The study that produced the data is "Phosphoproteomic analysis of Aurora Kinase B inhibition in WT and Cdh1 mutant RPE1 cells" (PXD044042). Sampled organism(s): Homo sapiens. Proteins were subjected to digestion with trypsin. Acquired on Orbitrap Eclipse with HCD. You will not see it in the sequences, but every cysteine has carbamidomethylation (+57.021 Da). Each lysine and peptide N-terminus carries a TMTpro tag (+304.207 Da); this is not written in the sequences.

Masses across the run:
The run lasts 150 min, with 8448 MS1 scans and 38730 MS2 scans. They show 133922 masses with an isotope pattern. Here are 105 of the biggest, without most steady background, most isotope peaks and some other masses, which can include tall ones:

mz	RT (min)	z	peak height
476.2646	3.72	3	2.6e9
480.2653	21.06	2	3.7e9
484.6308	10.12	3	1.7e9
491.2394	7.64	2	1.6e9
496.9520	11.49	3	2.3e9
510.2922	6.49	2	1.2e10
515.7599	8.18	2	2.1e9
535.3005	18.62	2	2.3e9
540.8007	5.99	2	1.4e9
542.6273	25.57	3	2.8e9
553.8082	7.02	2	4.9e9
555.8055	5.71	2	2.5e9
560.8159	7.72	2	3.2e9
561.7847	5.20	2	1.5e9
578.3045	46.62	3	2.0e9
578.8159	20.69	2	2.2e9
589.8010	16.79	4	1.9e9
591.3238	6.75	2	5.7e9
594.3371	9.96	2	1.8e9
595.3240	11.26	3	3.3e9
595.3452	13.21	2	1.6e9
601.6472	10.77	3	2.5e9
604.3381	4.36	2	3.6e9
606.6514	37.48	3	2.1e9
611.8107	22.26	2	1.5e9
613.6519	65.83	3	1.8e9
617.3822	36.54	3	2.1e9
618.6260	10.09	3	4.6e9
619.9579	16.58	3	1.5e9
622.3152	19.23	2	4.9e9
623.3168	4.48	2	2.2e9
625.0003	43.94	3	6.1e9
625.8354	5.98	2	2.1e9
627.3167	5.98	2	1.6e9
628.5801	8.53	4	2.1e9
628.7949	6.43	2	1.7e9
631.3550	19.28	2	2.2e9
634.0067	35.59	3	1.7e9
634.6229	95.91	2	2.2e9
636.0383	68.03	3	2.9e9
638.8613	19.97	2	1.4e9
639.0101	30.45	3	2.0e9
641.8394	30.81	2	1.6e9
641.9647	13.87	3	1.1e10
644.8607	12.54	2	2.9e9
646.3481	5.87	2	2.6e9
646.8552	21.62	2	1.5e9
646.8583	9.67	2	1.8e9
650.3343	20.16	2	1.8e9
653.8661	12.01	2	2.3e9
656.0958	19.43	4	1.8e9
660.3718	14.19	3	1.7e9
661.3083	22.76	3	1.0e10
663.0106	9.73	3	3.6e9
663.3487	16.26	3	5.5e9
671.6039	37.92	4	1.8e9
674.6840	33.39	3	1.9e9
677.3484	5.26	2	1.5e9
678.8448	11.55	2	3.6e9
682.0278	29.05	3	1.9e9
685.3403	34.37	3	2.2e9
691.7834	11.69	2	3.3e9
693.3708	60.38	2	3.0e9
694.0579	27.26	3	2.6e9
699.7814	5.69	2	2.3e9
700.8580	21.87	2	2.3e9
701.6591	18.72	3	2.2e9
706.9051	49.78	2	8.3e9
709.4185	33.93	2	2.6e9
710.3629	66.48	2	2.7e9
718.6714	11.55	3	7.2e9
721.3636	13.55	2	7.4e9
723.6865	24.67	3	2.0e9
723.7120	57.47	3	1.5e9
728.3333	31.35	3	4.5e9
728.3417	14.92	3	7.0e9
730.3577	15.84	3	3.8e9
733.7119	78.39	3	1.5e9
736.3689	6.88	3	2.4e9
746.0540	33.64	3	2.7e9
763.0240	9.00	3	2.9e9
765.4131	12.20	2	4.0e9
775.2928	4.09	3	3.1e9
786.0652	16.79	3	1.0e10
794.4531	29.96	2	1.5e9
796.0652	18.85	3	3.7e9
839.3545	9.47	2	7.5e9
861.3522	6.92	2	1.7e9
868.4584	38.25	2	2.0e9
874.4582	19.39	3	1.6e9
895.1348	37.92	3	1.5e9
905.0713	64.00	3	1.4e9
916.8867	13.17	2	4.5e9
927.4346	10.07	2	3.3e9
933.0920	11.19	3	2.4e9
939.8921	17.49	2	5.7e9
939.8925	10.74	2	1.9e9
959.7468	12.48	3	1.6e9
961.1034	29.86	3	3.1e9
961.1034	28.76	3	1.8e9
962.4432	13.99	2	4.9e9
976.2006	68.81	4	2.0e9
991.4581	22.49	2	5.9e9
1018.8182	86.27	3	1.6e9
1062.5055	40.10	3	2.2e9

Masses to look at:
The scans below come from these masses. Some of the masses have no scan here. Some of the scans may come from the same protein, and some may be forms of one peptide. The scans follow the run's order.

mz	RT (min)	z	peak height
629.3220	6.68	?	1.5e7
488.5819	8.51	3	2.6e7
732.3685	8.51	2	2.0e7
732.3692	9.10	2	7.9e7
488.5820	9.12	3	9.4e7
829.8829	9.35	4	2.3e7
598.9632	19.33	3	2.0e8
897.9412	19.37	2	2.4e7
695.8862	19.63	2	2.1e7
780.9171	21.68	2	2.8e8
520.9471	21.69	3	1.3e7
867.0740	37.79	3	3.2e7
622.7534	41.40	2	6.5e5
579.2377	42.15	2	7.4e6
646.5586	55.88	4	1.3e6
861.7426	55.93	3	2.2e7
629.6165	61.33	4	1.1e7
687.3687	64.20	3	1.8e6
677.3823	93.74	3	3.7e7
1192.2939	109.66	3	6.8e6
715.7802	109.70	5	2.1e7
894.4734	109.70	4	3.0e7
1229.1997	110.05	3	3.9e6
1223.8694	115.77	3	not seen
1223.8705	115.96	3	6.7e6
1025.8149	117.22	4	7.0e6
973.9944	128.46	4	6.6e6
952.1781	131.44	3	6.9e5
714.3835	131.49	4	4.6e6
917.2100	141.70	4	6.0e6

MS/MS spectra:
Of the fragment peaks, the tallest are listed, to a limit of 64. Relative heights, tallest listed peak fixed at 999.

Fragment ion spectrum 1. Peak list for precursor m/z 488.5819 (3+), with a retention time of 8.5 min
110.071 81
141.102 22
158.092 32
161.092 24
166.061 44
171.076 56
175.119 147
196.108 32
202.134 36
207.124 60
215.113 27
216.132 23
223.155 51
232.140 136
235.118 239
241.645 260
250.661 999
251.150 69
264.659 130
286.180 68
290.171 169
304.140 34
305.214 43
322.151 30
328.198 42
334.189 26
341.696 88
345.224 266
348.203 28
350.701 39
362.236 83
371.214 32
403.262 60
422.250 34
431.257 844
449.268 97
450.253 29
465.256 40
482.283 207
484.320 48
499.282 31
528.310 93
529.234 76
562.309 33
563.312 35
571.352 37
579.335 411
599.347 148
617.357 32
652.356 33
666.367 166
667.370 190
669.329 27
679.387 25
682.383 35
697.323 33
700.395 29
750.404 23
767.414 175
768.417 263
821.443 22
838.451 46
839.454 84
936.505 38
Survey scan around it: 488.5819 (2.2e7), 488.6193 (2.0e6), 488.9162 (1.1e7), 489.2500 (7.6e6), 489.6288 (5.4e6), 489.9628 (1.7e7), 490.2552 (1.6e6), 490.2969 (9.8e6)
Peaks accounted for: 431.257 b(2)-98; 579.335 y(5); 345.224 y(3); 241.645 y(4)(2+); 235.118 internal-PH; 482.283 y(4); 767.414 y(7); 290.171 y(5)(2+); 666.367 y(6); 599.347 b(4)-98; 175.119 y(1); 232.140 y(2); 528.310 b(3)-98; 362.236 b(1); 110.071 imm(H); 529.234 b(2); 251.150 internal-HL; 207.124 internal-PH-28; 223.155 internal-HL-28; 838.451 y(8); 305.214 tag ion; 328.198 y(3)-17; 465.256 y(4)-17; 304.140 internal-SPH-18; 697.323 b(4); 562.309 y(5)-17; 158.092 y(1)-17; 322.151 internal-SPH; 700.395 b(5)-98; 348.203 internal-PHL; 669.329 a(4); 215.113 y(2)-17
Match: GS(+79.97)PATSPHLGR (99%)

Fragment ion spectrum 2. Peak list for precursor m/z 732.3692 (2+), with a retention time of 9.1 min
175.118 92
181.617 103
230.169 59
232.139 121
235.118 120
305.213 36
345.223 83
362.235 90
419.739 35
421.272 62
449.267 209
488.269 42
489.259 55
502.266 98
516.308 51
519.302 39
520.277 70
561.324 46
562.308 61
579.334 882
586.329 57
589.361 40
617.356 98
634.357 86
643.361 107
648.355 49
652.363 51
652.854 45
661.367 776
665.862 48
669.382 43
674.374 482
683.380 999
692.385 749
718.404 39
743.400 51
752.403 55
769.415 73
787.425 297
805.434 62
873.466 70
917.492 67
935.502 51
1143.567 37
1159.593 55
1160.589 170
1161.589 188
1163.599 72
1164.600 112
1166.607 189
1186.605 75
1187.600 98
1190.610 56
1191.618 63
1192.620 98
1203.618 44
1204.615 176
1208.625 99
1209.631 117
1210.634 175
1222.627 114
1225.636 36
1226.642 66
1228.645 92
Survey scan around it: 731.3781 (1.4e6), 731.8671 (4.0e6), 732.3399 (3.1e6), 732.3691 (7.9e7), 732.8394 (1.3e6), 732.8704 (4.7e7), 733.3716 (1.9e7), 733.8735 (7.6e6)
Same neutral mass as scan 1, at another charge. A modification may sit on another residue here, which would move the fragments between the two sites. The peaks in common include that scan's b(1), y(1), y(2), y(3) and y(5).
Peaks accounted for: 683.380 parent-98(2+); 579.334 y(5); 787.425 b(6)-98; 449.267 b(2); 232.139 y(2); 617.356 b(4); 175.118 y(1); 362.235 b(1); 345.223 y(3); 917.492 y(9)-98; 421.272 a(2); 562.308 y(5)-17; 648.355 y(6)-98; 589.361 a(4); 718.404 b(5); 305.213 tag ion
Match: GSPATS(+79.97)PHLGR (99%)

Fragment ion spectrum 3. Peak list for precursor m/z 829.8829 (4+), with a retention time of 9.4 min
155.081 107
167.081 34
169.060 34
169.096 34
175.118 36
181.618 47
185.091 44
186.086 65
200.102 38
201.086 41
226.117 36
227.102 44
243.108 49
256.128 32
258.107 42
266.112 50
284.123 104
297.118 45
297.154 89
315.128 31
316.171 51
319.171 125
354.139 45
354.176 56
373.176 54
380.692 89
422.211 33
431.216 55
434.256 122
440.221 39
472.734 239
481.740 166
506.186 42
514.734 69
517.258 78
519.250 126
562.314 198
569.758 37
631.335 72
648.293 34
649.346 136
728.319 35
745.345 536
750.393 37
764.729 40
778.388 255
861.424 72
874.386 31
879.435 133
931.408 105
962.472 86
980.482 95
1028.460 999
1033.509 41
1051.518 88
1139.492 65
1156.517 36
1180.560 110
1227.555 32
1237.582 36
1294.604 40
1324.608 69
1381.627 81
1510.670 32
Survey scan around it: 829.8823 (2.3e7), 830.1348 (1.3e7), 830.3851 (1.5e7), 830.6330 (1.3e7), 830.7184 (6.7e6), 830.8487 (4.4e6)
Peaks accounted for: 1028.460 y(10); 745.345 y(7); 778.388 b(4); 562.314 b(2); 649.346 b(3); 879.435 b(5); 519.250 y(5); 319.171 y(3); 434.256 b(1); 1180.560 b(8); 155.081 internal-GP; 931.408 y(9); 284.123 internal-EGP; 980.482 b(6); 297.154 internal-PAQ; 1051.518 b(7); 962.472 b(6)-18; 1381.627 y(14); 861.424 b(5)-18; 631.335 b(3)-18; 1324.608 y(13); 514.734 y(10)(2+); 1139.492 y(11)-17; 186.086 internal-GQ; 354.176 internal-GPAQ; 373.176 y(7)(2+); 266.112 internal-EGP-18; 243.108 internal-GGQ; 297.118 internal-QEG-18; 227.102 internal-EP; 258.107 internal-QE; 1033.509 b(7)-18; 201.086 internal-AE; 1294.604 b(10); 200.102 internal-QA; 750.393 a(4); 569.758 y(11)-18(2+); 226.117 internal-QP; 1237.582 b(9); 175.118 y(1); 1156.517 y(11); 728.319 y(7)-17; 169.096 internal-PA; 648.293 y(6); 1510.670 y(15); 1227.555 y(12); 874.386 y(8); 315.128 internal-QEG
Match: EQSETTAEGGQGQAQEGPAQPGEPEAEGSR (99%)

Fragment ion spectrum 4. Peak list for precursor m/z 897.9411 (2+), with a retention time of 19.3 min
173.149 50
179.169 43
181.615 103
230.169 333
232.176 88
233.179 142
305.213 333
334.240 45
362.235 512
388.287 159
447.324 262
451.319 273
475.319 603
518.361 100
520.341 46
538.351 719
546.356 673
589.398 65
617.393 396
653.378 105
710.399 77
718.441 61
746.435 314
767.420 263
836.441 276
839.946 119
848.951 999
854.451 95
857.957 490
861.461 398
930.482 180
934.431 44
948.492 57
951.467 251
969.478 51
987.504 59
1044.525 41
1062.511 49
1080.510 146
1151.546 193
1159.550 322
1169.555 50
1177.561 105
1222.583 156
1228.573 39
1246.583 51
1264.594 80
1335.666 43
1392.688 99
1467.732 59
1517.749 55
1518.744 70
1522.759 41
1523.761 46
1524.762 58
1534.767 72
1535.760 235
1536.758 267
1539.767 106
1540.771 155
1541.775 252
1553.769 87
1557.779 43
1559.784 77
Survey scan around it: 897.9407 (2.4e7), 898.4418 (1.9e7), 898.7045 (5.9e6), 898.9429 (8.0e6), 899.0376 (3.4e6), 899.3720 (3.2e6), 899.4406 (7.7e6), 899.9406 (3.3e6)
Peaks accounted for: 848.951 parent-98(2+); 538.351 y(2); 546.356 b(3); 475.319 b(2); 362.235 b(1); 861.461 b(6); 617.393 b(4); 305.213 tag ion; 1159.550 b(10)-98; 746.435 b(5); 836.441 y(6)-98; 451.319 y(1); 767.420 y(5); 447.324 a(2); 951.467 y(7)-98; 1151.546 y(9)-98; 930.482 b(7)-98; 1222.583 y(10)-98; 1080.510 y(8)-98; 653.378 y(3); 518.361 a(3); 710.399 y(4); 589.398 a(4); 718.441 a(5); 987.504 b(8)-98; 1246.583 b(11)-98; 520.341 y(2)-18; 334.240 a(1); 1335.666 y(11)-98; 1044.525 b(9)-98
Match: GLAAEDS(+79.97)GGDSK (99%)

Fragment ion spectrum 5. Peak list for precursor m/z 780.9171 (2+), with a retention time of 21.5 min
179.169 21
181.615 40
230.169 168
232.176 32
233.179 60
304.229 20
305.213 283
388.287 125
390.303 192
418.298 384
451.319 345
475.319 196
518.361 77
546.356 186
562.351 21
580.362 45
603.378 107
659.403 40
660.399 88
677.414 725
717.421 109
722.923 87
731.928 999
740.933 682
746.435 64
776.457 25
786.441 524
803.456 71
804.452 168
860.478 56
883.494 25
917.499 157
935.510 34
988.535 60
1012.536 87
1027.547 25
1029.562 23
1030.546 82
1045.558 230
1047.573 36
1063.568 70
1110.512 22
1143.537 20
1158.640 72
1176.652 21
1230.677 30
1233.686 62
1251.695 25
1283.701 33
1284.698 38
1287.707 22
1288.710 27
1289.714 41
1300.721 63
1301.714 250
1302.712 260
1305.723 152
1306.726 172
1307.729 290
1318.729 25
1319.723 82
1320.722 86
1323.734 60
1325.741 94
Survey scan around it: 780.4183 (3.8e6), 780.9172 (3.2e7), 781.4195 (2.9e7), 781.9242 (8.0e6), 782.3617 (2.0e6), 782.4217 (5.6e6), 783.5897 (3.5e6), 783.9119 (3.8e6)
Peaks accounted for: 731.928 parent-98(2+); 677.414 y(3); 786.441 b(7)-98; 418.298 b(1); 451.319 y(1); 305.213 tag ion; 1045.558 y(9)-98; 475.319 b(2); 390.303 a(1); 546.356 b(3); 917.499 y(7)-98; 717.421 b(6); 603.378 b(4); 660.399 b(5); 1012.536 b(9)-98; 518.361 a(3); 803.456 y(5)-98; 746.435 y(4)-98; 988.535 y(8)-98; 860.478 y(6)-98; 580.362 y(2); 659.403 y(3)-18; 883.494 b(8)-98; 1110.512 b(9); 562.351 y(2)-18; 1143.537 y(9)
Match: LGAGGGS(+79.97)PEK (99%)

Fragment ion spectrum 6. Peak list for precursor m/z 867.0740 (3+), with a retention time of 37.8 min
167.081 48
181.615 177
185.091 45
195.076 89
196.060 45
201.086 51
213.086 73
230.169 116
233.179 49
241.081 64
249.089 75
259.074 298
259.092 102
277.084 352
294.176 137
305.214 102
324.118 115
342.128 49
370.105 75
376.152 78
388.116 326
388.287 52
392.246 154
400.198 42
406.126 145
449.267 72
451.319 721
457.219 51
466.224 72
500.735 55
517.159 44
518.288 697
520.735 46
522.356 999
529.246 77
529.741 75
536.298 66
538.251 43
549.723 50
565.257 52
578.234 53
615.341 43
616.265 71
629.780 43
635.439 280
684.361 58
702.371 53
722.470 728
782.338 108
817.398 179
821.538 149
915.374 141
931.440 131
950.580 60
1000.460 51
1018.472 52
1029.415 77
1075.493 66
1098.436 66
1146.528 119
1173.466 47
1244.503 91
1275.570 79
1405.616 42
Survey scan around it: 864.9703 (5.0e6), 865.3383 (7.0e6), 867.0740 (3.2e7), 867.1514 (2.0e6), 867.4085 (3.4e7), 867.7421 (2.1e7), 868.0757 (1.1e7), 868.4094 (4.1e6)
Peaks accounted for: 522.356 y(2); 722.470 y(4); 451.319 y(1); 518.288 b(3)-98; 277.084 internal-EM(+15.99); 388.116 internal-EEM(+15.99)-18; 259.074 internal-EM(+15.99)-18; 635.439 y(3); 817.398 b(6)-98; 392.246 b(1); 821.538 y(5); 406.126 internal-EEM(+15.99); 915.374 b(6); 931.440 b(7)-98; 1146.528 b(10)-98; 782.338 b(5)-18; 259.092 internal-EE; 305.214 tag ion; 1244.503 b(10); 1275.570 b(11)-98; 376.152 internal-M(+15.99)EV; 1029.415 b(7); 249.089 internal-EM(+15.99)-28; 449.267 b(2); 616.265 b(3); 1075.493 b(9)-98; 1098.436 b(8)-18; 241.081 internal-EE-18; 950.580 y(6); 702.371 b(5)-98; 1018.472 b(8)-98; 201.086 internal-AE; 167.081 internal-PS-18; 1173.466 b(9); 185.091 internal-PS; 615.341 b(4)-98
Match: SGS(+79.97)PSDNSGAEEM(+15.99)EVSLAK (98%)

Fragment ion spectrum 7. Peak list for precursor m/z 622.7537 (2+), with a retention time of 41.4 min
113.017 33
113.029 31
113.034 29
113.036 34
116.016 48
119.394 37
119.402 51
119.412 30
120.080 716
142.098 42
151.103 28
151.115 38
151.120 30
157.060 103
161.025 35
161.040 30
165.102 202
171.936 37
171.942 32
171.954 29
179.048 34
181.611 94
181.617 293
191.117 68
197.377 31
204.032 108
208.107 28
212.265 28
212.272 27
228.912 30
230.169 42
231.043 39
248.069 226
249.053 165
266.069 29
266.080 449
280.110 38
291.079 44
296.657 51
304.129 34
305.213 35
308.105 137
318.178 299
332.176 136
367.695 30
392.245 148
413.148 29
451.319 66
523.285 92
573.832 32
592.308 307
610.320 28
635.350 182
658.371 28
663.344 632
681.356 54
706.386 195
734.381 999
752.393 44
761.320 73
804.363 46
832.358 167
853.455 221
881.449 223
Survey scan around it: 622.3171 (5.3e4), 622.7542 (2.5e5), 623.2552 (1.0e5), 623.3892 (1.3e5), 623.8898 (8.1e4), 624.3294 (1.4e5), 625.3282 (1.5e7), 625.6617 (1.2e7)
Peaks accounted for: 734.381 b(5)-98; 120.080 imm(F); 663.344 b(4)-98; 266.080 y(2); 592.308 b(3)-98; 248.069 y(2)-18; 881.449 b(6)-98; 832.358 b(5); 392.245 b(1); 308.105 internal-FC; 523.285 b(2); 761.320 b(4); 804.363 a(5); 280.110 internal-FC-28; 305.213 tag ion; 413.148 y(3)
Match: SMS(+79.97)AAFCS (99%)

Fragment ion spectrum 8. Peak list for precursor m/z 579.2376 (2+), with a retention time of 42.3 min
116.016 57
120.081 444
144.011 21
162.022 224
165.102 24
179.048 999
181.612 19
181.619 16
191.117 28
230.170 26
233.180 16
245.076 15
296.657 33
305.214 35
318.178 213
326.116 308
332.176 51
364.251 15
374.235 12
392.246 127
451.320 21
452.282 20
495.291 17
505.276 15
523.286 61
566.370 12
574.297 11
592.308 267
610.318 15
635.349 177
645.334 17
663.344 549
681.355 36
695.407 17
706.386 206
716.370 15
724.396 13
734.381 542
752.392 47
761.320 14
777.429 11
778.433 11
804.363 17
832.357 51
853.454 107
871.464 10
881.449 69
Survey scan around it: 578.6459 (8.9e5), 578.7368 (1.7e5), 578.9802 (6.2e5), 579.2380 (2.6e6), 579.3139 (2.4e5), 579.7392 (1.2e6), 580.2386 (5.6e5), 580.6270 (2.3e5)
Against scan 7, this peptide measures about 87.03 Da lighter. Recurring here: scan 7's b(1), b(2), b(4) and b(5). Moved by the same mass: that scan's y(2) to 179.048 (y(1) here), y(3) to 326.116 (y(2) here).
Peaks accounted for: 179.048 y(1); 663.344 b(4)-98; 734.381 b(5)-98; 120.081 imm(F); 326.116 y(2); 592.308 b(3)-98; 392.246 b(1); 881.449 b(6)-98; 523.286 b(2); 832.357 b(5); 305.214 tag ion; 495.291 a(2); 804.363 a(5); 505.276 b(2)-18; 364.251 a(1); 761.320 b(4)
Match: SMS(+79.97)AAFC (99%)

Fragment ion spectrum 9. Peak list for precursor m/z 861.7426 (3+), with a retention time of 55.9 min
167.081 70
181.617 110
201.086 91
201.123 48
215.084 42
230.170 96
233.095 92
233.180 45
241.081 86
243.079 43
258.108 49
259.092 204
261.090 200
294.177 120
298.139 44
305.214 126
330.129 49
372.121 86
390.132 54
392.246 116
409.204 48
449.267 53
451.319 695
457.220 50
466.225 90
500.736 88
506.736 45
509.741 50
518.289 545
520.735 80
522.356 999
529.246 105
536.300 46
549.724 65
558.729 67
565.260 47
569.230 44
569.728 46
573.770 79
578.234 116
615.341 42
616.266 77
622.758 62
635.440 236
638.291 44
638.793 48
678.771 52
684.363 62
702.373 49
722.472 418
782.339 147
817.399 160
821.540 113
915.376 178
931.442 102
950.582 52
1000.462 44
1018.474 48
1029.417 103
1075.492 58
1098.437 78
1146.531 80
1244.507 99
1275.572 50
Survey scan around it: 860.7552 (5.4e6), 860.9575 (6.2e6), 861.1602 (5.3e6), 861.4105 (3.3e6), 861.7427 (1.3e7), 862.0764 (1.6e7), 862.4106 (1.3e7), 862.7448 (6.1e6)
Against scan 6, the neutral mass is about 15.99 Da lighter. Shared peaks include scan 6's b(7), b(10), y(1), y(2), y(3), y(4), y(5) and y(6).
Peaks accounted for: 522.356 y(2); 451.319 y(1); 518.289 b(3)-98; 722.472 y(4); 635.440 y(3); 259.092 internal-EE; 261.090 internal-EM; 915.376 b(6); 817.399 b(6)-98; 782.339 b(5)-18; 305.214 tag ion; 392.246 b(1); 821.540 y(5); 1029.417 b(7); 931.442 b(7)-98; 1244.507 b(10); 233.095 internal-EM-28; 201.086 internal-AE; 241.081 internal-EE-18; 372.121 internal-EEM-18; 1146.531 b(10)-98; 1098.437 b(8)-18; 616.266 b(3); 1075.492 b(9)-98; 390.132 internal-EEM; 449.267 b(2); 950.582 y(6); 1275.572 b(11)-98; 258.108 internal-GAE; 330.129 internal-AEE; 702.373 b(5)-98; 1018.474 b(8)-98; 201.123 internal-SL; 243.079 internal-EM-18; 615.341 b(4)-98
Match: SGS(+79.97)PSDNSGAEEMEVSLAK (98%)

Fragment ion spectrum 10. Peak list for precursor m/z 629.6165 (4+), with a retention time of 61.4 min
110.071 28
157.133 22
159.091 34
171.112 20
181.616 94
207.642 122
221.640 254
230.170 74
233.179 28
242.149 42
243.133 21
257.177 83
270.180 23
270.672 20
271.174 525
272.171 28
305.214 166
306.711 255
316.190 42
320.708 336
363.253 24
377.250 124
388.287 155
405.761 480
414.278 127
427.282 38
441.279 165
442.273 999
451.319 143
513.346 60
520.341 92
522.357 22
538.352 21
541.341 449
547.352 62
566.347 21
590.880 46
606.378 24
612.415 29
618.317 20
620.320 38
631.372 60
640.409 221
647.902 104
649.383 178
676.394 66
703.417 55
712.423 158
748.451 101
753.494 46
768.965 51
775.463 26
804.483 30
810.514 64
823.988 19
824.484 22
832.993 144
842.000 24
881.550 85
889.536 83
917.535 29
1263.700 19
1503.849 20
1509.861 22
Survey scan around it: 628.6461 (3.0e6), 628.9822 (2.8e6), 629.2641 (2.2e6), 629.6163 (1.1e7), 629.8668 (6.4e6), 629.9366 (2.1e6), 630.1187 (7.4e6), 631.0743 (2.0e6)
Peaks accounted for: 442.273 b(1); 271.174 b(2)(2+); 405.761 b(5)(2+); 541.341 b(2); 320.708 b(3)(2+); 221.640 b(1)(2+); 640.409 b(3); 649.383 y(3)-98; 305.214 tag ion; 441.279 b(6)(2+); 712.423 y(7)-98(2+); 832.993 y(10)-98(2+); 451.319 y(1); 414.278 a(1); 377.250 b(4)(2+); 647.902 y(6)-98(2+); 748.451 y(4)-98; 520.341 y(2)-98; 881.550 b(6); 889.536 y(11)-98(2+); 676.394 internal-ENK; 810.514 b(5); 547.352 internal-NK; 513.346 a(2); 768.965 y(8)-98(2+); 590.880 y(5)-98(2+); 753.494 b(4); 242.149 internal-LGA; 804.483 y(9)-98(2+); 612.415 a(3); 110.071 imm(H); 775.463 internal-ENKV; 270.180 internal-VLG; 243.133 internal-IE; 618.317 y(2); 171.112 internal-LG
Match: HVVLGAIENKVES(+79.97)K (99%)

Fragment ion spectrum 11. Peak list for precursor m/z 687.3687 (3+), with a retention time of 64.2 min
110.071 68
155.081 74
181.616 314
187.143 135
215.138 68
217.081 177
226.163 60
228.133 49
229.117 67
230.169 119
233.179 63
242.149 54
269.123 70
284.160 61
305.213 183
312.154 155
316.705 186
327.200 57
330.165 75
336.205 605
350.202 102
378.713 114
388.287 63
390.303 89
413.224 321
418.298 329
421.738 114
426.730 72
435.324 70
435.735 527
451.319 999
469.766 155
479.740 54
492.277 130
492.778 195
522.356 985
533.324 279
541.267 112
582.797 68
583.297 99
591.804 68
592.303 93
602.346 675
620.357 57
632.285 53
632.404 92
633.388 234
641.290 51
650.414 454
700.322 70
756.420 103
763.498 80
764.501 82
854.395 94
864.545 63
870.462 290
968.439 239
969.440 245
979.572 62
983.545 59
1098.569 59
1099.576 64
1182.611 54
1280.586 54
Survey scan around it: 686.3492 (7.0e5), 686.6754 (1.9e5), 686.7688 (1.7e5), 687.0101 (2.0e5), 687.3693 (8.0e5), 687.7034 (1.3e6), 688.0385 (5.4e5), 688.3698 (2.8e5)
Peaks accounted for: 451.319 y(1); 522.356 y(2); 602.346 b(3)-98; 650.414 y(3); 418.298 b(1); 870.462 b(6)-98; 533.324 b(2); 969.440 b(6) M+1; 968.439 b(6); 633.388 y(3)-17; 305.213 tag ion; 217.081 internal-DT; 312.154 internal-LDT-18; 187.143 internal-TL-28; 756.420 b(5)-98; 854.395 b(5); 632.404 y(3)-18; 390.303 a(1); 763.498 y(4); 330.165 internal-LDT; 155.081 internal-PG; 269.123 internal-PGN; 700.322 b(3); 215.138 internal-TL; 229.117 internal-LD; 1099.576 b(8)-98 M+1; 864.545 y(5); 979.572 y(6); 226.163 y(1)(2+); 983.545 b(7)-98; 1098.569 b(8)-98; 242.149 internal-LQ; 228.133 internal-NL
Match: LDS(+79.97)PGNLDTLQAK (99%)

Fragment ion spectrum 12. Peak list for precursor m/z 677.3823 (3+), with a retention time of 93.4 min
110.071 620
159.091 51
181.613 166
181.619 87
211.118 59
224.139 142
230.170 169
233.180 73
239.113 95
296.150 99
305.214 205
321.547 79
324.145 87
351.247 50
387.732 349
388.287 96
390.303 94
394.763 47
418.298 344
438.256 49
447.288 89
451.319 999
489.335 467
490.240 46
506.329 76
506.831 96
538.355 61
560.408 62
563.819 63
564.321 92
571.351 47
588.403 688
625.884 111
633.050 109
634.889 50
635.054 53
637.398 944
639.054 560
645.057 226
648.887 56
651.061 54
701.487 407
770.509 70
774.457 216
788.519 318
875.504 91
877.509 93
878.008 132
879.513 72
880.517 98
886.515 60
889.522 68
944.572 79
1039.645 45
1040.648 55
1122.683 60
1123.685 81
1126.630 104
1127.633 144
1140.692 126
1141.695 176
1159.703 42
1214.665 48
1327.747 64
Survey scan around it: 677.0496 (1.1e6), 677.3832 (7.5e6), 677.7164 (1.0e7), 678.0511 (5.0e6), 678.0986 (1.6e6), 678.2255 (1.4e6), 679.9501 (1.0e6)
Peaks accounted for: 451.319 y(1); 637.398 y(2); 588.403 b(3); 110.071 imm(H); 489.335 b(2); 701.487 b(4); 387.732 y(3)(2+); 418.298 b(1); 788.519 b(5); 774.457 y(3); 305.214 tag ion; 296.150 internal-HW-28; 239.113 internal-TH; 390.303 a(1); 875.504 y(4); 324.145 internal-HW; 944.572 b(7)-98; 770.509 b(5)-18; 560.408 a(3); 211.118 internal-TH-28; 159.091 imm(W); 438.256 y(4)(2+)
Match: LAVLSSS(+79.97)LTHWK (60%); or LAVLSS(+79.97)SLTHWK (35%)

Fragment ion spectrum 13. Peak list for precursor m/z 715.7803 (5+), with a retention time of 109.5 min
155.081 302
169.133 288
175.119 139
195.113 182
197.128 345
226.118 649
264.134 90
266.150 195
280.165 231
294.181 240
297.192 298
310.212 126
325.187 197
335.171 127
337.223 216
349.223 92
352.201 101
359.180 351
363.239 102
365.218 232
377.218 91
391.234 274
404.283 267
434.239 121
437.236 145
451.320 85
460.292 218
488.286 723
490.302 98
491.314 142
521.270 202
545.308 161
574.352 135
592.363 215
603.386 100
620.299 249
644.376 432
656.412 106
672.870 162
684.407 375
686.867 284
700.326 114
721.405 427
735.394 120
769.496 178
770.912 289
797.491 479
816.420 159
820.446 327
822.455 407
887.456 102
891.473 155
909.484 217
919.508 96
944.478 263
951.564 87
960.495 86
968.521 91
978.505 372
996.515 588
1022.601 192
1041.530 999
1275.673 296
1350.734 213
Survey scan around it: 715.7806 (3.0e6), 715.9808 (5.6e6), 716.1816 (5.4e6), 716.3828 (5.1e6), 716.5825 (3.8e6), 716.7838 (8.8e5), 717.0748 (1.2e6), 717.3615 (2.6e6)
Peaks accounted for: 1041.530 y(10); 488.286 internal-PPPPV; 226.118 internal-PGA; 996.515 b(7); 721.405 b(4); 822.455 b(5); 978.505 b(7)-18; 359.180 y(6)(2+); 1275.673 b(10)-98; 391.234 internal-VPPP; 404.283 b(1); 944.478 y(9); 620.299 y(5); 294.181 internal-VPP; 365.218 internal-PPAV; 909.484 b(6); 592.363 b(3); 1350.734 y(13); 521.270 y(10)(2+); 325.187 internal-PGAV; 266.150 internal-PPA; 816.420 y(7); 891.473 b(6)-18; 491.314 b(2); 175.119 y(1); 574.352 b(3)-18; 310.212 internal-PVL; 700.326 y(6)-17; 887.456 y(8); 603.386 internal-PPVPVL; 490.302 internal-PPVPV; 919.508 y(18)(2+); 968.521 a(7)
Match: VSTETSSPLS(+79.97)PPAVPPPPVPVLPGAVPSQTER (95%)

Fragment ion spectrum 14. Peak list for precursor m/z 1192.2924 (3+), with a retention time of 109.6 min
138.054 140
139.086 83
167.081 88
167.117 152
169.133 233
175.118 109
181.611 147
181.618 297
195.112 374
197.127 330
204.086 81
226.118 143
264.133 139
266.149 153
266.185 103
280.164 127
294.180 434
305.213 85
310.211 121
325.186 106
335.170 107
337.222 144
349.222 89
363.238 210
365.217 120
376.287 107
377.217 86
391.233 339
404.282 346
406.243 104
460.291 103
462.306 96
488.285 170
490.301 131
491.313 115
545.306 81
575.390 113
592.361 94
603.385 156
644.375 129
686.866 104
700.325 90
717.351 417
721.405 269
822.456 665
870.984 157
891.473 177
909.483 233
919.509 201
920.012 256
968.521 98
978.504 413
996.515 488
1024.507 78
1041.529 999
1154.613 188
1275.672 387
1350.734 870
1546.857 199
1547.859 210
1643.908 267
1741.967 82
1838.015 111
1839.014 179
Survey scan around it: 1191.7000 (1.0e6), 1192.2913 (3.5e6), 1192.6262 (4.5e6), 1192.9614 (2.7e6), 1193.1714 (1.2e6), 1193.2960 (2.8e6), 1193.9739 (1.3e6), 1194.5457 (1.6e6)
The same neutral mass as scan 13, at another charge and at about the same time. Shared peaks include that scan's b(4), b(5), b(6), b(7), y(1), y(10), y(13) and y(18)(2+).
Peaks accounted for: 1041.529 y(10); 1350.734 y(13); 822.456 b(5); 996.515 b(7); 294.180 internal-VPP; 717.351 y(6); 978.504 b(7)-18; 1275.672 b(10)-98; 195.112 internal-PP; 404.282 b(1); 391.233 internal-VPPP; 197.127 internal-VP; 721.405 b(4); 1643.908 y(16); 920.012 y(18)(2+) M+1; 169.133 internal-VP-28; 909.483 b(6); 1547.859 y(15) M+1; 919.509 y(18)(2+); 1546.857 y(15); 1154.613 y(11); 1839.014 y(18) M+1; 891.473 b(6)-18; 488.285 internal-PPPPV; 870.984 y(17)(2+); 603.385 internal-PPVPVL; 266.149 internal-PPA; 167.117 internal-PP-28; 226.118 internal-PGA; 490.301 internal-PPVPV; 310.211 internal-PVL; 365.217 internal-PPAV; 491.313 b(2); 1838.015 y(18); 175.118 y(1); 376.287 a(1); 325.186 internal-PGAV; 968.521 a(7); 592.361 b(3); 700.325 y(6)-17; 305.213 tag ion; 1024.507 y(10)-17
Match: VSTETSSPLS(+79.97)PPAVPPPPVPVLPGAVPSQTER (98%)

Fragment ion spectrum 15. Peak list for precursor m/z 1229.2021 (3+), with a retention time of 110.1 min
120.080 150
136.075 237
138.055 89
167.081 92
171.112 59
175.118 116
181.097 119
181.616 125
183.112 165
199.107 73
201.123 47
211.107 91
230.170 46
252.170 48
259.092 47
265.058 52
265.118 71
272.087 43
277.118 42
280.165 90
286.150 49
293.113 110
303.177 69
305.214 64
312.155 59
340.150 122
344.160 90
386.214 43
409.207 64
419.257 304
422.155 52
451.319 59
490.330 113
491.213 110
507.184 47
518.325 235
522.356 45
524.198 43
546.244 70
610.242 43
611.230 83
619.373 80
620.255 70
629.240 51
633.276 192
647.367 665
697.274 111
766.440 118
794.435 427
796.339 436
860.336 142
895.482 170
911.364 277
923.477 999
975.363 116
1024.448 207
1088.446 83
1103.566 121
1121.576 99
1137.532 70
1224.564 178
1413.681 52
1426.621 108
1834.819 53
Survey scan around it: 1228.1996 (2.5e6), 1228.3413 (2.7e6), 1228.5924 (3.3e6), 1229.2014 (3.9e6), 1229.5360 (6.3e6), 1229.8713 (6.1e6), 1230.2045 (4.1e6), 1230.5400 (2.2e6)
Peaks accounted for: 923.477 b(5); 647.367 b(3); 796.339 y(6)-64; 794.435 b(4); 419.257 b(1); 911.364 y(7)-64; 136.075 imm(Y); 518.325 b(2); 1024.448 y(8)-64; 633.276 y(5)-64; 1224.564 y(10)-64; 895.482 a(5); 183.112 internal-SL-18; 120.080 imm(F); 860.336 y(6); 1103.566 b(7)-18; 181.097 internal-PT-18; 766.440 a(4); 975.363 y(7); 175.118 y(1); 490.330 a(2); 697.274 y(5); 293.113 internal-YE; 491.213 internal-EPTY; 1121.576 b(7); 1088.446 y(8); 619.373 a(3); 199.107 internal-PT; 265.118 internal-TY; 1137.532 y(9)-64; 546.244 y(4)-64; 620.255 internal-PTYEE; 303.177 y(2); 305.214 tag ion; 171.112 internal-PT-28; 1413.681 b(9); 422.155 y(6)-17(2+); 286.150 y(2)-17; 201.123 internal-SL; 259.092 internal-EE; 386.214 y(3)-64; 610.242 y(4); 277.118 internal-EF
Match: NVEFEPTYEEFPSLES(+79.97)DSLLDYSCM(+15.99)QR (45%); or NVEFEPTYEEFPSLESDS(+79.97)LLDYSCM(+15.99)QR (30%); or NVEFEPTYEEFPS(+79.97)LESDSLLDYSCM(+15.99)QR (20%)

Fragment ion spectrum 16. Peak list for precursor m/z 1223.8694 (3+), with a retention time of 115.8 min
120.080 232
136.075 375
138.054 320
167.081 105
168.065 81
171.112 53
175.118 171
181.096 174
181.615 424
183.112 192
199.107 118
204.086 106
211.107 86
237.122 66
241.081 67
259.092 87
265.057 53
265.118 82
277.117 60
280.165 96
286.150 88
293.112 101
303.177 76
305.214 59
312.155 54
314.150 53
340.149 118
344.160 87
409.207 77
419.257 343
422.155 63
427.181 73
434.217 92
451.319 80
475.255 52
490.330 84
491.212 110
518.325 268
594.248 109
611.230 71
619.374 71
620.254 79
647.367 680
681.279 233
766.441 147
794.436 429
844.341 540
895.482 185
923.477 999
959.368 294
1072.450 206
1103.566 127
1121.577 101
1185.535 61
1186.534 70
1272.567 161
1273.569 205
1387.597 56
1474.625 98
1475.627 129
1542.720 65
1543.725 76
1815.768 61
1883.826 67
Peaks accounted for: 923.477 b(5); 647.367 b(3); 844.341 y(6); 794.436 b(4); 136.075 imm(Y); 419.257 b(1); 959.368 y(7); 518.325 b(2); 681.279 y(5); 120.080 imm(F); 1072.450 y(8); 1273.569 y(10) M+1; 895.482 a(5); 181.096 internal-PT-18; 175.118 y(1); 1272.567 y(10); 766.441 a(4); 1475.627 y(12) M+1; 1103.566 b(7)-18; 199.107 internal-PT; 491.212 internal-EPTY; 594.248 y(4); 1121.577 b(7); 293.112 internal-YE; 1474.625 y(12); 434.217 y(3); 286.150 y(2)-17; 259.092 internal-EE; 490.330 a(2); 265.118 internal-TY; 620.254 internal-PTYEE; 303.177 y(2); 1543.725 b(10) M+1; 619.374 a(3); 1186.534 y(9) M+1; 241.081 internal-EE-18; 237.122 internal-TY-28; 1542.720 b(10); 422.155 internal-YEE; 1185.535 y(9); 277.117 internal-EF; 305.214 tag ion; 1387.597 y(11); 265.057 internal-PS(+79.97); 171.112 internal-PT-28
Match: NVEFEPTYEEFPS(+79.97)LESDSLLDYSCMQR (85%); or NVEFEPTYEEFPSLES(+79.97)DSLLDYSCMQR (10%)

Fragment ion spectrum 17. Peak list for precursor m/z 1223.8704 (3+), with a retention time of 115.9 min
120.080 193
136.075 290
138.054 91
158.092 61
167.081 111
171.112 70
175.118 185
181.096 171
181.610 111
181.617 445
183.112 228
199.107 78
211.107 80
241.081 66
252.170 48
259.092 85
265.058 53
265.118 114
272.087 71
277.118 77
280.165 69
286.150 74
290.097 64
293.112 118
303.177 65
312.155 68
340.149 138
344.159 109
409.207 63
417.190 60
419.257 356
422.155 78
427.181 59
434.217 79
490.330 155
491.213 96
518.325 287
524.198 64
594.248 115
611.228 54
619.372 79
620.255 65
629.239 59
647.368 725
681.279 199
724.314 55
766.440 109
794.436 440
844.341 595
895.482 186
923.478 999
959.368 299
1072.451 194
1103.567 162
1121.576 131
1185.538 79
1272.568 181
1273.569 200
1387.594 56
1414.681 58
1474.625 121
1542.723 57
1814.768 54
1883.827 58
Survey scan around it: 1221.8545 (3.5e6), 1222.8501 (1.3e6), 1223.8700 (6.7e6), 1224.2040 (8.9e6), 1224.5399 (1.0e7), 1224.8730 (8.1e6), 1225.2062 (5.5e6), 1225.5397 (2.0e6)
The same precursor as scan 16 and at about the same time. The peaks in common include that scan's y(5), y(6), y(7), y(8), y(9), y(10), y(11) and y(12).
Peaks accounted for: 923.478 b(5); 647.368 b(3); 844.341 y(6); 794.436 b(4); 419.257 b(1); 959.368 y(7); 136.075 imm(Y); 518.325 b(2); 1273.569 y(10) M+1; 681.279 y(5); 1072.451 y(8); 120.080 imm(F); 895.482 a(5); 175.118 y(1); 1272.568 y(10); 181.096 internal-PT-18; 1103.567 b(7)-18; 490.330 a(2); 1121.576 b(7); 1474.625 y(12); 293.112 internal-YE; 594.248 y(4); 265.118 internal-TY; 766.440 a(4); 491.213 internal-EPTY; 259.092 internal-EE; 434.217 y(3); 1185.538 y(9); 619.372 a(3); 422.155 internal-YEE; 199.107 internal-PT; 277.118 internal-EF; 286.150 y(2)-17; 272.087 internal-SDS-18; 171.112 internal-PT-28; 241.081 internal-EE-18; 303.177 y(2); 620.255 internal-PTYEE; 290.097 internal-SDS; 158.092 y(1)-17; 417.190 y(3)-17; 1542.723 b(10); 1387.594 y(11); 265.058 internal-PS(+79.97)
Match: NVEFEPTYEEFPS(+79.97)LESDSLLDYSCMQR (95%)

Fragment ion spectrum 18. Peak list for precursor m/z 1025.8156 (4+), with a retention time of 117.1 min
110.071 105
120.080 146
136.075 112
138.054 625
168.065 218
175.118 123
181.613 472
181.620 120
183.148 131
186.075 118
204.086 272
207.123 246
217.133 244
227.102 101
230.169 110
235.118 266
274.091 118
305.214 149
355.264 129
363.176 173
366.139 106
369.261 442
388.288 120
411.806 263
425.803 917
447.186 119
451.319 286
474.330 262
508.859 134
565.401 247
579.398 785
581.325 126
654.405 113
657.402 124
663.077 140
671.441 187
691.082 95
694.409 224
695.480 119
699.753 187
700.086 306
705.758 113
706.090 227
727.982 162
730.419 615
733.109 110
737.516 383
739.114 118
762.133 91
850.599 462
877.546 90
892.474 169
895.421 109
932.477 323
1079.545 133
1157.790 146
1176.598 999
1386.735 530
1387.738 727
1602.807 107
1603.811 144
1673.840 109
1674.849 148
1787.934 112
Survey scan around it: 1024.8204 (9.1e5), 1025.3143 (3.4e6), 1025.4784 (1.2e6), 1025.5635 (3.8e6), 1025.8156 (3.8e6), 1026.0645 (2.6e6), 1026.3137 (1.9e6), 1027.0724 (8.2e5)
Peaks accounted for: 1176.598 y(10); 425.803 b(2)(2+); 579.398 b(5)(2+); 1387.738 y(12) M+1; 730.419 y(6); 1386.735 y(12); 850.599 b(2); 369.261 b(1)(2+); 737.516 b(1); 932.477 y(8); 235.118 internal-PH; 474.330 b(3)(2+); 207.123 internal-PH-28; 671.441 b(7)(2+); 363.176 internal-QPH; 727.982 b(8)(2+); 305.214 tag ion; 1674.849 y(15) M+1; 1157.790 b(5); 120.080 imm(F); 1603.811 y(14) M+1; 1079.545 y(9); 175.118 y(1); 447.186 internal-PFSD; 1673.840 y(15); 1602.807 y(14); 110.071 imm(H); 227.102 internal-EP
Match: KLPPLPSLTS(+79.97)QPHQVLASEPIPFSDLQQVSR selected as M+2 (55%); or KLPPLPSLT(+79.97)SQPHQVLASEPIPFSDLQQVSR selected as M+2 (30%)

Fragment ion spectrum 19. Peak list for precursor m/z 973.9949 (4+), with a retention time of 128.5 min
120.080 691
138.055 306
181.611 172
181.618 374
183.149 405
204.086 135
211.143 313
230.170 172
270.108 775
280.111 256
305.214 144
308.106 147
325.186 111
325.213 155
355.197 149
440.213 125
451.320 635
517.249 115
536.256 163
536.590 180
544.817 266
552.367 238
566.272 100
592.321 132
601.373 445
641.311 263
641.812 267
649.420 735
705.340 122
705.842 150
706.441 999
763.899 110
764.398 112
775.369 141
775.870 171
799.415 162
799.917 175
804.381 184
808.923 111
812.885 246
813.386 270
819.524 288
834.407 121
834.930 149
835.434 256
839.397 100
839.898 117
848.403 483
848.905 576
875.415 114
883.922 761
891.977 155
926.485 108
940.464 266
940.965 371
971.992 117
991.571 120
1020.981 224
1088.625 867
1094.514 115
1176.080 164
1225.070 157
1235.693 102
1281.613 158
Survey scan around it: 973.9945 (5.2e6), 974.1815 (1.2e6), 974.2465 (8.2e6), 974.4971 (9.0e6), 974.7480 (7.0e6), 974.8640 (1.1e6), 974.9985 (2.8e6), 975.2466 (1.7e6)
Peaks accounted for: 706.441 y(4); 1088.625 y(8); 270.108 internal-PGD; 883.922 b(14)(2+); 649.420 y(3); 120.080 imm(F); 451.320 y(1); 848.905 b(13)(2+) M+1; 848.403 b(13)(2+); 601.373 b(3)-98; 183.149 internal-PL-28; 940.965 b(15)(2+) M+1; 211.143 internal-PL; 819.524 y(5); 813.386 b(12)(2+) M+1; 641.812 b(8)(2+) M+1; 544.817 y(8)(2+); 940.464 b(15)(2+); 641.311 b(8)(2+); 280.111 internal-CF-28; 835.434 b(14)-98(2+) M+1; 812.885 b(12)(2+); 552.367 y(2); 799.917 b(13)-98(2+) M+1; 775.870 b(11)-18(2+) M+1; 799.415 b(13)-98(2+); 1281.613 b(8); 325.213 y(3)(2+); 705.842 b(9)(2+) M+1; 834.930 b(14)-98(2+); 308.106 internal-CF; 305.214 tag ion; 775.369 b(11)-18(2+); 592.321 b(8)-98(2+); 440.213 internal-PGDLG; 705.340 b(9)(2+); 991.571 y(7); 839.898 b(13)-17(2+); 875.415 b(14)-17(2+); 764.398 b(12)-98(2+) M+1; 325.186 internal-NPL; 763.899 b(12)-98(2+); 1235.693 y(9); 839.397 b(13)-18(2+)
Match: ARS(+79.97)PQELDQGTGAALCFFNPLFPGDLGPTK (99%)

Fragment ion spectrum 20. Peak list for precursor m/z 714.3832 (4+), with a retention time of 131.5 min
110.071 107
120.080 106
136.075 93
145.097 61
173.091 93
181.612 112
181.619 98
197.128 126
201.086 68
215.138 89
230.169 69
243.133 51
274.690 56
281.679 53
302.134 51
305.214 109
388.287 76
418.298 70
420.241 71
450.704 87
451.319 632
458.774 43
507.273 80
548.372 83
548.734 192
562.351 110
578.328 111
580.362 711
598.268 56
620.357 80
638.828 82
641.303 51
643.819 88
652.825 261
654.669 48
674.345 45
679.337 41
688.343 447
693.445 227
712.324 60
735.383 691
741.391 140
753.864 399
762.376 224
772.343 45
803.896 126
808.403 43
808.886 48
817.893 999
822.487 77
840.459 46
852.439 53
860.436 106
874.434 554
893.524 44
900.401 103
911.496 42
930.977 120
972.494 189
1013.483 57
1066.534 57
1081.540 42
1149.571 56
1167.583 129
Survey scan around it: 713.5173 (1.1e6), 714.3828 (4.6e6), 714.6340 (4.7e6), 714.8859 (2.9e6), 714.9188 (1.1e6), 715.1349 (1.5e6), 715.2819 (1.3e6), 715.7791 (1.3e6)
Peaks accounted for: 817.893 b(12)(2+); 580.362 y(2); 735.383 b(4); 451.319 y(1); 874.434 b(13)(2+); 688.343 b(10)(2+); 753.864 b(11)(2+); 652.825 b(9)(2+); 693.445 y(3); 972.494 b(15)-18(2+); 1167.583 b(8); 197.128 internal-LT-18; 930.977 b(14)(2+); 562.351 y(2)-18; 305.214 tag ion; 110.071 imm(H); 120.080 imm(F); 173.091 internal-TA; 215.138 internal-LT; 643.819 b(9)-18(2+); 620.357 b(3); 507.273 b(2); 822.487 y(4); 420.241 b(1); 201.086 internal-AE; 145.097 internal-TA-28; 1066.534 b(7); 1149.571 b(8)-18; 281.679 y(2)-18(2+); 302.134 internal-TAE; 641.303 internal-PSFTHA; 243.133 internal-EI; 808.886 b(12)-18(2+); 893.524 y(5); 1081.540 b(17)(2+); 679.337 b(10)-18(2+)
Match: DSLDPSFTHAMQLLTAEIEK (99%)

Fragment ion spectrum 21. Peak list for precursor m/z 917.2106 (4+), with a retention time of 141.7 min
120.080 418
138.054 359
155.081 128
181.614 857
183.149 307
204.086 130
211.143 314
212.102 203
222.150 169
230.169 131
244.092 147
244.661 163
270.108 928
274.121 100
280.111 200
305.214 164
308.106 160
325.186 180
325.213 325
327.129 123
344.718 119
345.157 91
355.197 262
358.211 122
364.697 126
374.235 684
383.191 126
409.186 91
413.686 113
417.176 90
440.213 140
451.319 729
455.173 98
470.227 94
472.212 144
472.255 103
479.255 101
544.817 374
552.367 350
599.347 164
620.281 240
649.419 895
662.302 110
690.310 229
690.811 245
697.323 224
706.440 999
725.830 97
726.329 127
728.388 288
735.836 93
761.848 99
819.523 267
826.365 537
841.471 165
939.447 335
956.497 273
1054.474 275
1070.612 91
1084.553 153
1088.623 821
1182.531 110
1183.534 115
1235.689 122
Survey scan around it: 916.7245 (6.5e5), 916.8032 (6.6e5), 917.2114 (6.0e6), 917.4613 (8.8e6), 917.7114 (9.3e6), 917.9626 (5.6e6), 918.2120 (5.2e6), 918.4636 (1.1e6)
Relative to scan 19, the neutral mass is about 227.14 Da lighter. Recurring here: that scan's y(2), y(3), y(3)(2+), y(4), y(5), y(8), y(8)(2+) and y(9). Moved by the same mass: scan 19's b(8) to 1054.474 (b(6) here).
Peaks accounted for: 706.440 y(4); 270.108 internal-PGD; 649.419 y(3); 1088.623 y(8); 451.319 y(1); 826.365 b(4); 120.080 imm(F); 544.817 y(8)(2+); 552.367 y(2); 939.447 b(5); 325.213 y(3)(2+); 211.143 internal-PL; 183.149 internal-PL-28; 728.388 b(4)-98; 1054.474 b(6); 956.497 b(6)-98; 819.523 y(5); 697.323 b(3); 212.102 internal-NP; 280.111 internal-CF-28; 325.186 internal-NPL; 841.471 b(5)-98; 305.214 tag ion; 599.347 b(3)-98; 308.106 internal-CF; 1084.553 b(7)-98; 244.092 internal-DQ; 472.212 b(1); 440.213 internal-PGDLG; 155.081 internal-PG; 383.191 internal-PGDL; 1235.689 y(9); 358.211 internal-PLF; 344.718 y(4)-18(2+); 1183.534 b(7) M+1; 1182.531 b(7); 472.255 internal-FNPL; 274.121 internal-LC; 455.173 internal-CFF; 409.186 internal-FFN; 345.157 internal-ALC; 1070.612 y(8)-18; 417.176 internal-FPGD
Match: S(+79.97)PQELDQGTGAALCFFNPLFPGDLGPTK (90%)

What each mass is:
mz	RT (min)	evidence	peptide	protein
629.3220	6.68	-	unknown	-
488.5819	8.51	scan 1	GS(+79.97)PATSPHLGR	RIN1
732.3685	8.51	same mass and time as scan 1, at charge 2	GS(+79.97)PATSPHLGR	RIN1
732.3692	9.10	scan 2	GSPATS(+79.97)PHLGR	RIN1
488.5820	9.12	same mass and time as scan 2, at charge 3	GSPATS(+79.97)PHLGR	RIN1
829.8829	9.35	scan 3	EQSETTAEGGQGQAQEGPAQPGEPEAEGSR	RIN1
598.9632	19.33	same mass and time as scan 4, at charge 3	GLAAEDS(+79.97)GGDSK	NAA10
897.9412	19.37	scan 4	GLAAEDS(+79.97)GGDSK	NAA10
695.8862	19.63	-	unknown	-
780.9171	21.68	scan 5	LGAGGGS(+79.97)PEK	STUB1
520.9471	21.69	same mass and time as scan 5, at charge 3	LGAGGGS(+79.97)PEK	STUB1
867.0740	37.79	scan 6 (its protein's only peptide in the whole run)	SGS(+79.97)PSDNSGAEEM(+15.99)EVSLAK	AKT1 (rests on one peptide)
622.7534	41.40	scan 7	SMS(+79.97)AAFCS	RIN1
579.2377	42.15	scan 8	SMS(+79.97)AAFC	RIN1
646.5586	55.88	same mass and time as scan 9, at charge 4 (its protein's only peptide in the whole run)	SGS(+79.97)PSDNSGAEEMEVSLAK	AKT1 (rests on one peptide)
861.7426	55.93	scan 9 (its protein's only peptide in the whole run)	SGS(+79.97)PSDNSGAEEMEVSLAK	AKT1 (rests on one peptide)
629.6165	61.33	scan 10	HVVLGAIENKVES(+79.97)K	NAA10
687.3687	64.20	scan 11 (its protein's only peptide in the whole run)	LDS(+79.97)PGNLDTLQAK	PRRX1 (rests on one peptide)
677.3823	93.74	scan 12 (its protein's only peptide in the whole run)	LAVLSSS(+79.97)LTHWK (site uncertain)	LAMTOR1 (rests on one peptide)
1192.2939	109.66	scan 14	VSTETSSPLS(+79.97)PPAVPPPPVPVLPGAVPSQTER	RIN1
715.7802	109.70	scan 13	VSTETSSPLS(+79.97)PPAVPPPPVPVLPGAVPSQTER	RIN1
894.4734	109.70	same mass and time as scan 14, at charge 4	VSTETSSPLS(+79.97)PPAVPPPPVPVLPGAVPSQTER	RIN1
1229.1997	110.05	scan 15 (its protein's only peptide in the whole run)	NVEFEPTYEEFPSLES(+79.97)DSLLDYSCM(+15.99)QR (site uncertain)	ATP6V0A2 (rests on one peptide)
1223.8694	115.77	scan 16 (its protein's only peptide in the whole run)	NVEFEPTYEEFPS(+79.97)LESDSLLDYSCMQR (site uncertain)	ATP6V0A2 (rests on one peptide)
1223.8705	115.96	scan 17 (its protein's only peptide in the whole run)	NVEFEPTYEEFPS(+79.97)LESDSLLDYSCMQR	ATP6V0A2 (rests on one peptide)
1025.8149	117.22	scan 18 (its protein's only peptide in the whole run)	KLPPLPSLTS(+79.97)QPHQVLASEPIPFSDLQQVSR selected as M+2 (site uncertain)	LAMTOR1 (rests on one peptide)
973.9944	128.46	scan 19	ARS(+79.97)PQELDQGTGAALCFFNPLFPGDLGPTK	RIN1
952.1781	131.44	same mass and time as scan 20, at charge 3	DSLDPSFTHAMQLLTAEIEK	KHDRBS1
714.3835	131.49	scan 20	DSLDPSFTHAMQLLTAEIEK	KHDRBS1
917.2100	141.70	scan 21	S(+79.97)PQELDQGTGAALCFFNPLFPGDLGPTK	RIN1

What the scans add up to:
- Scans 1, 2, 3, 7, 8, 13, 14, 19 and 21: 7 peptides of Ras and Rab interactor 1 (RIN1, Q13671). These scans cover residues 208-237, 249-280, 332-342, 349-356 and 750-779 of its 783 residues.
- Scans 4 and 10: 2 peptides of N-alpha-acetyltransferase 10 (NAA10, P41227). These scans cover residues 170-183 and 199-210 of its 235 residues.
- Scans 12 and 18: 2 peptides of Ragulator complex protein LAMTOR1 (LAMTOR1, Q6IAA8). These scans cover residues 92-134 of its 161 residues.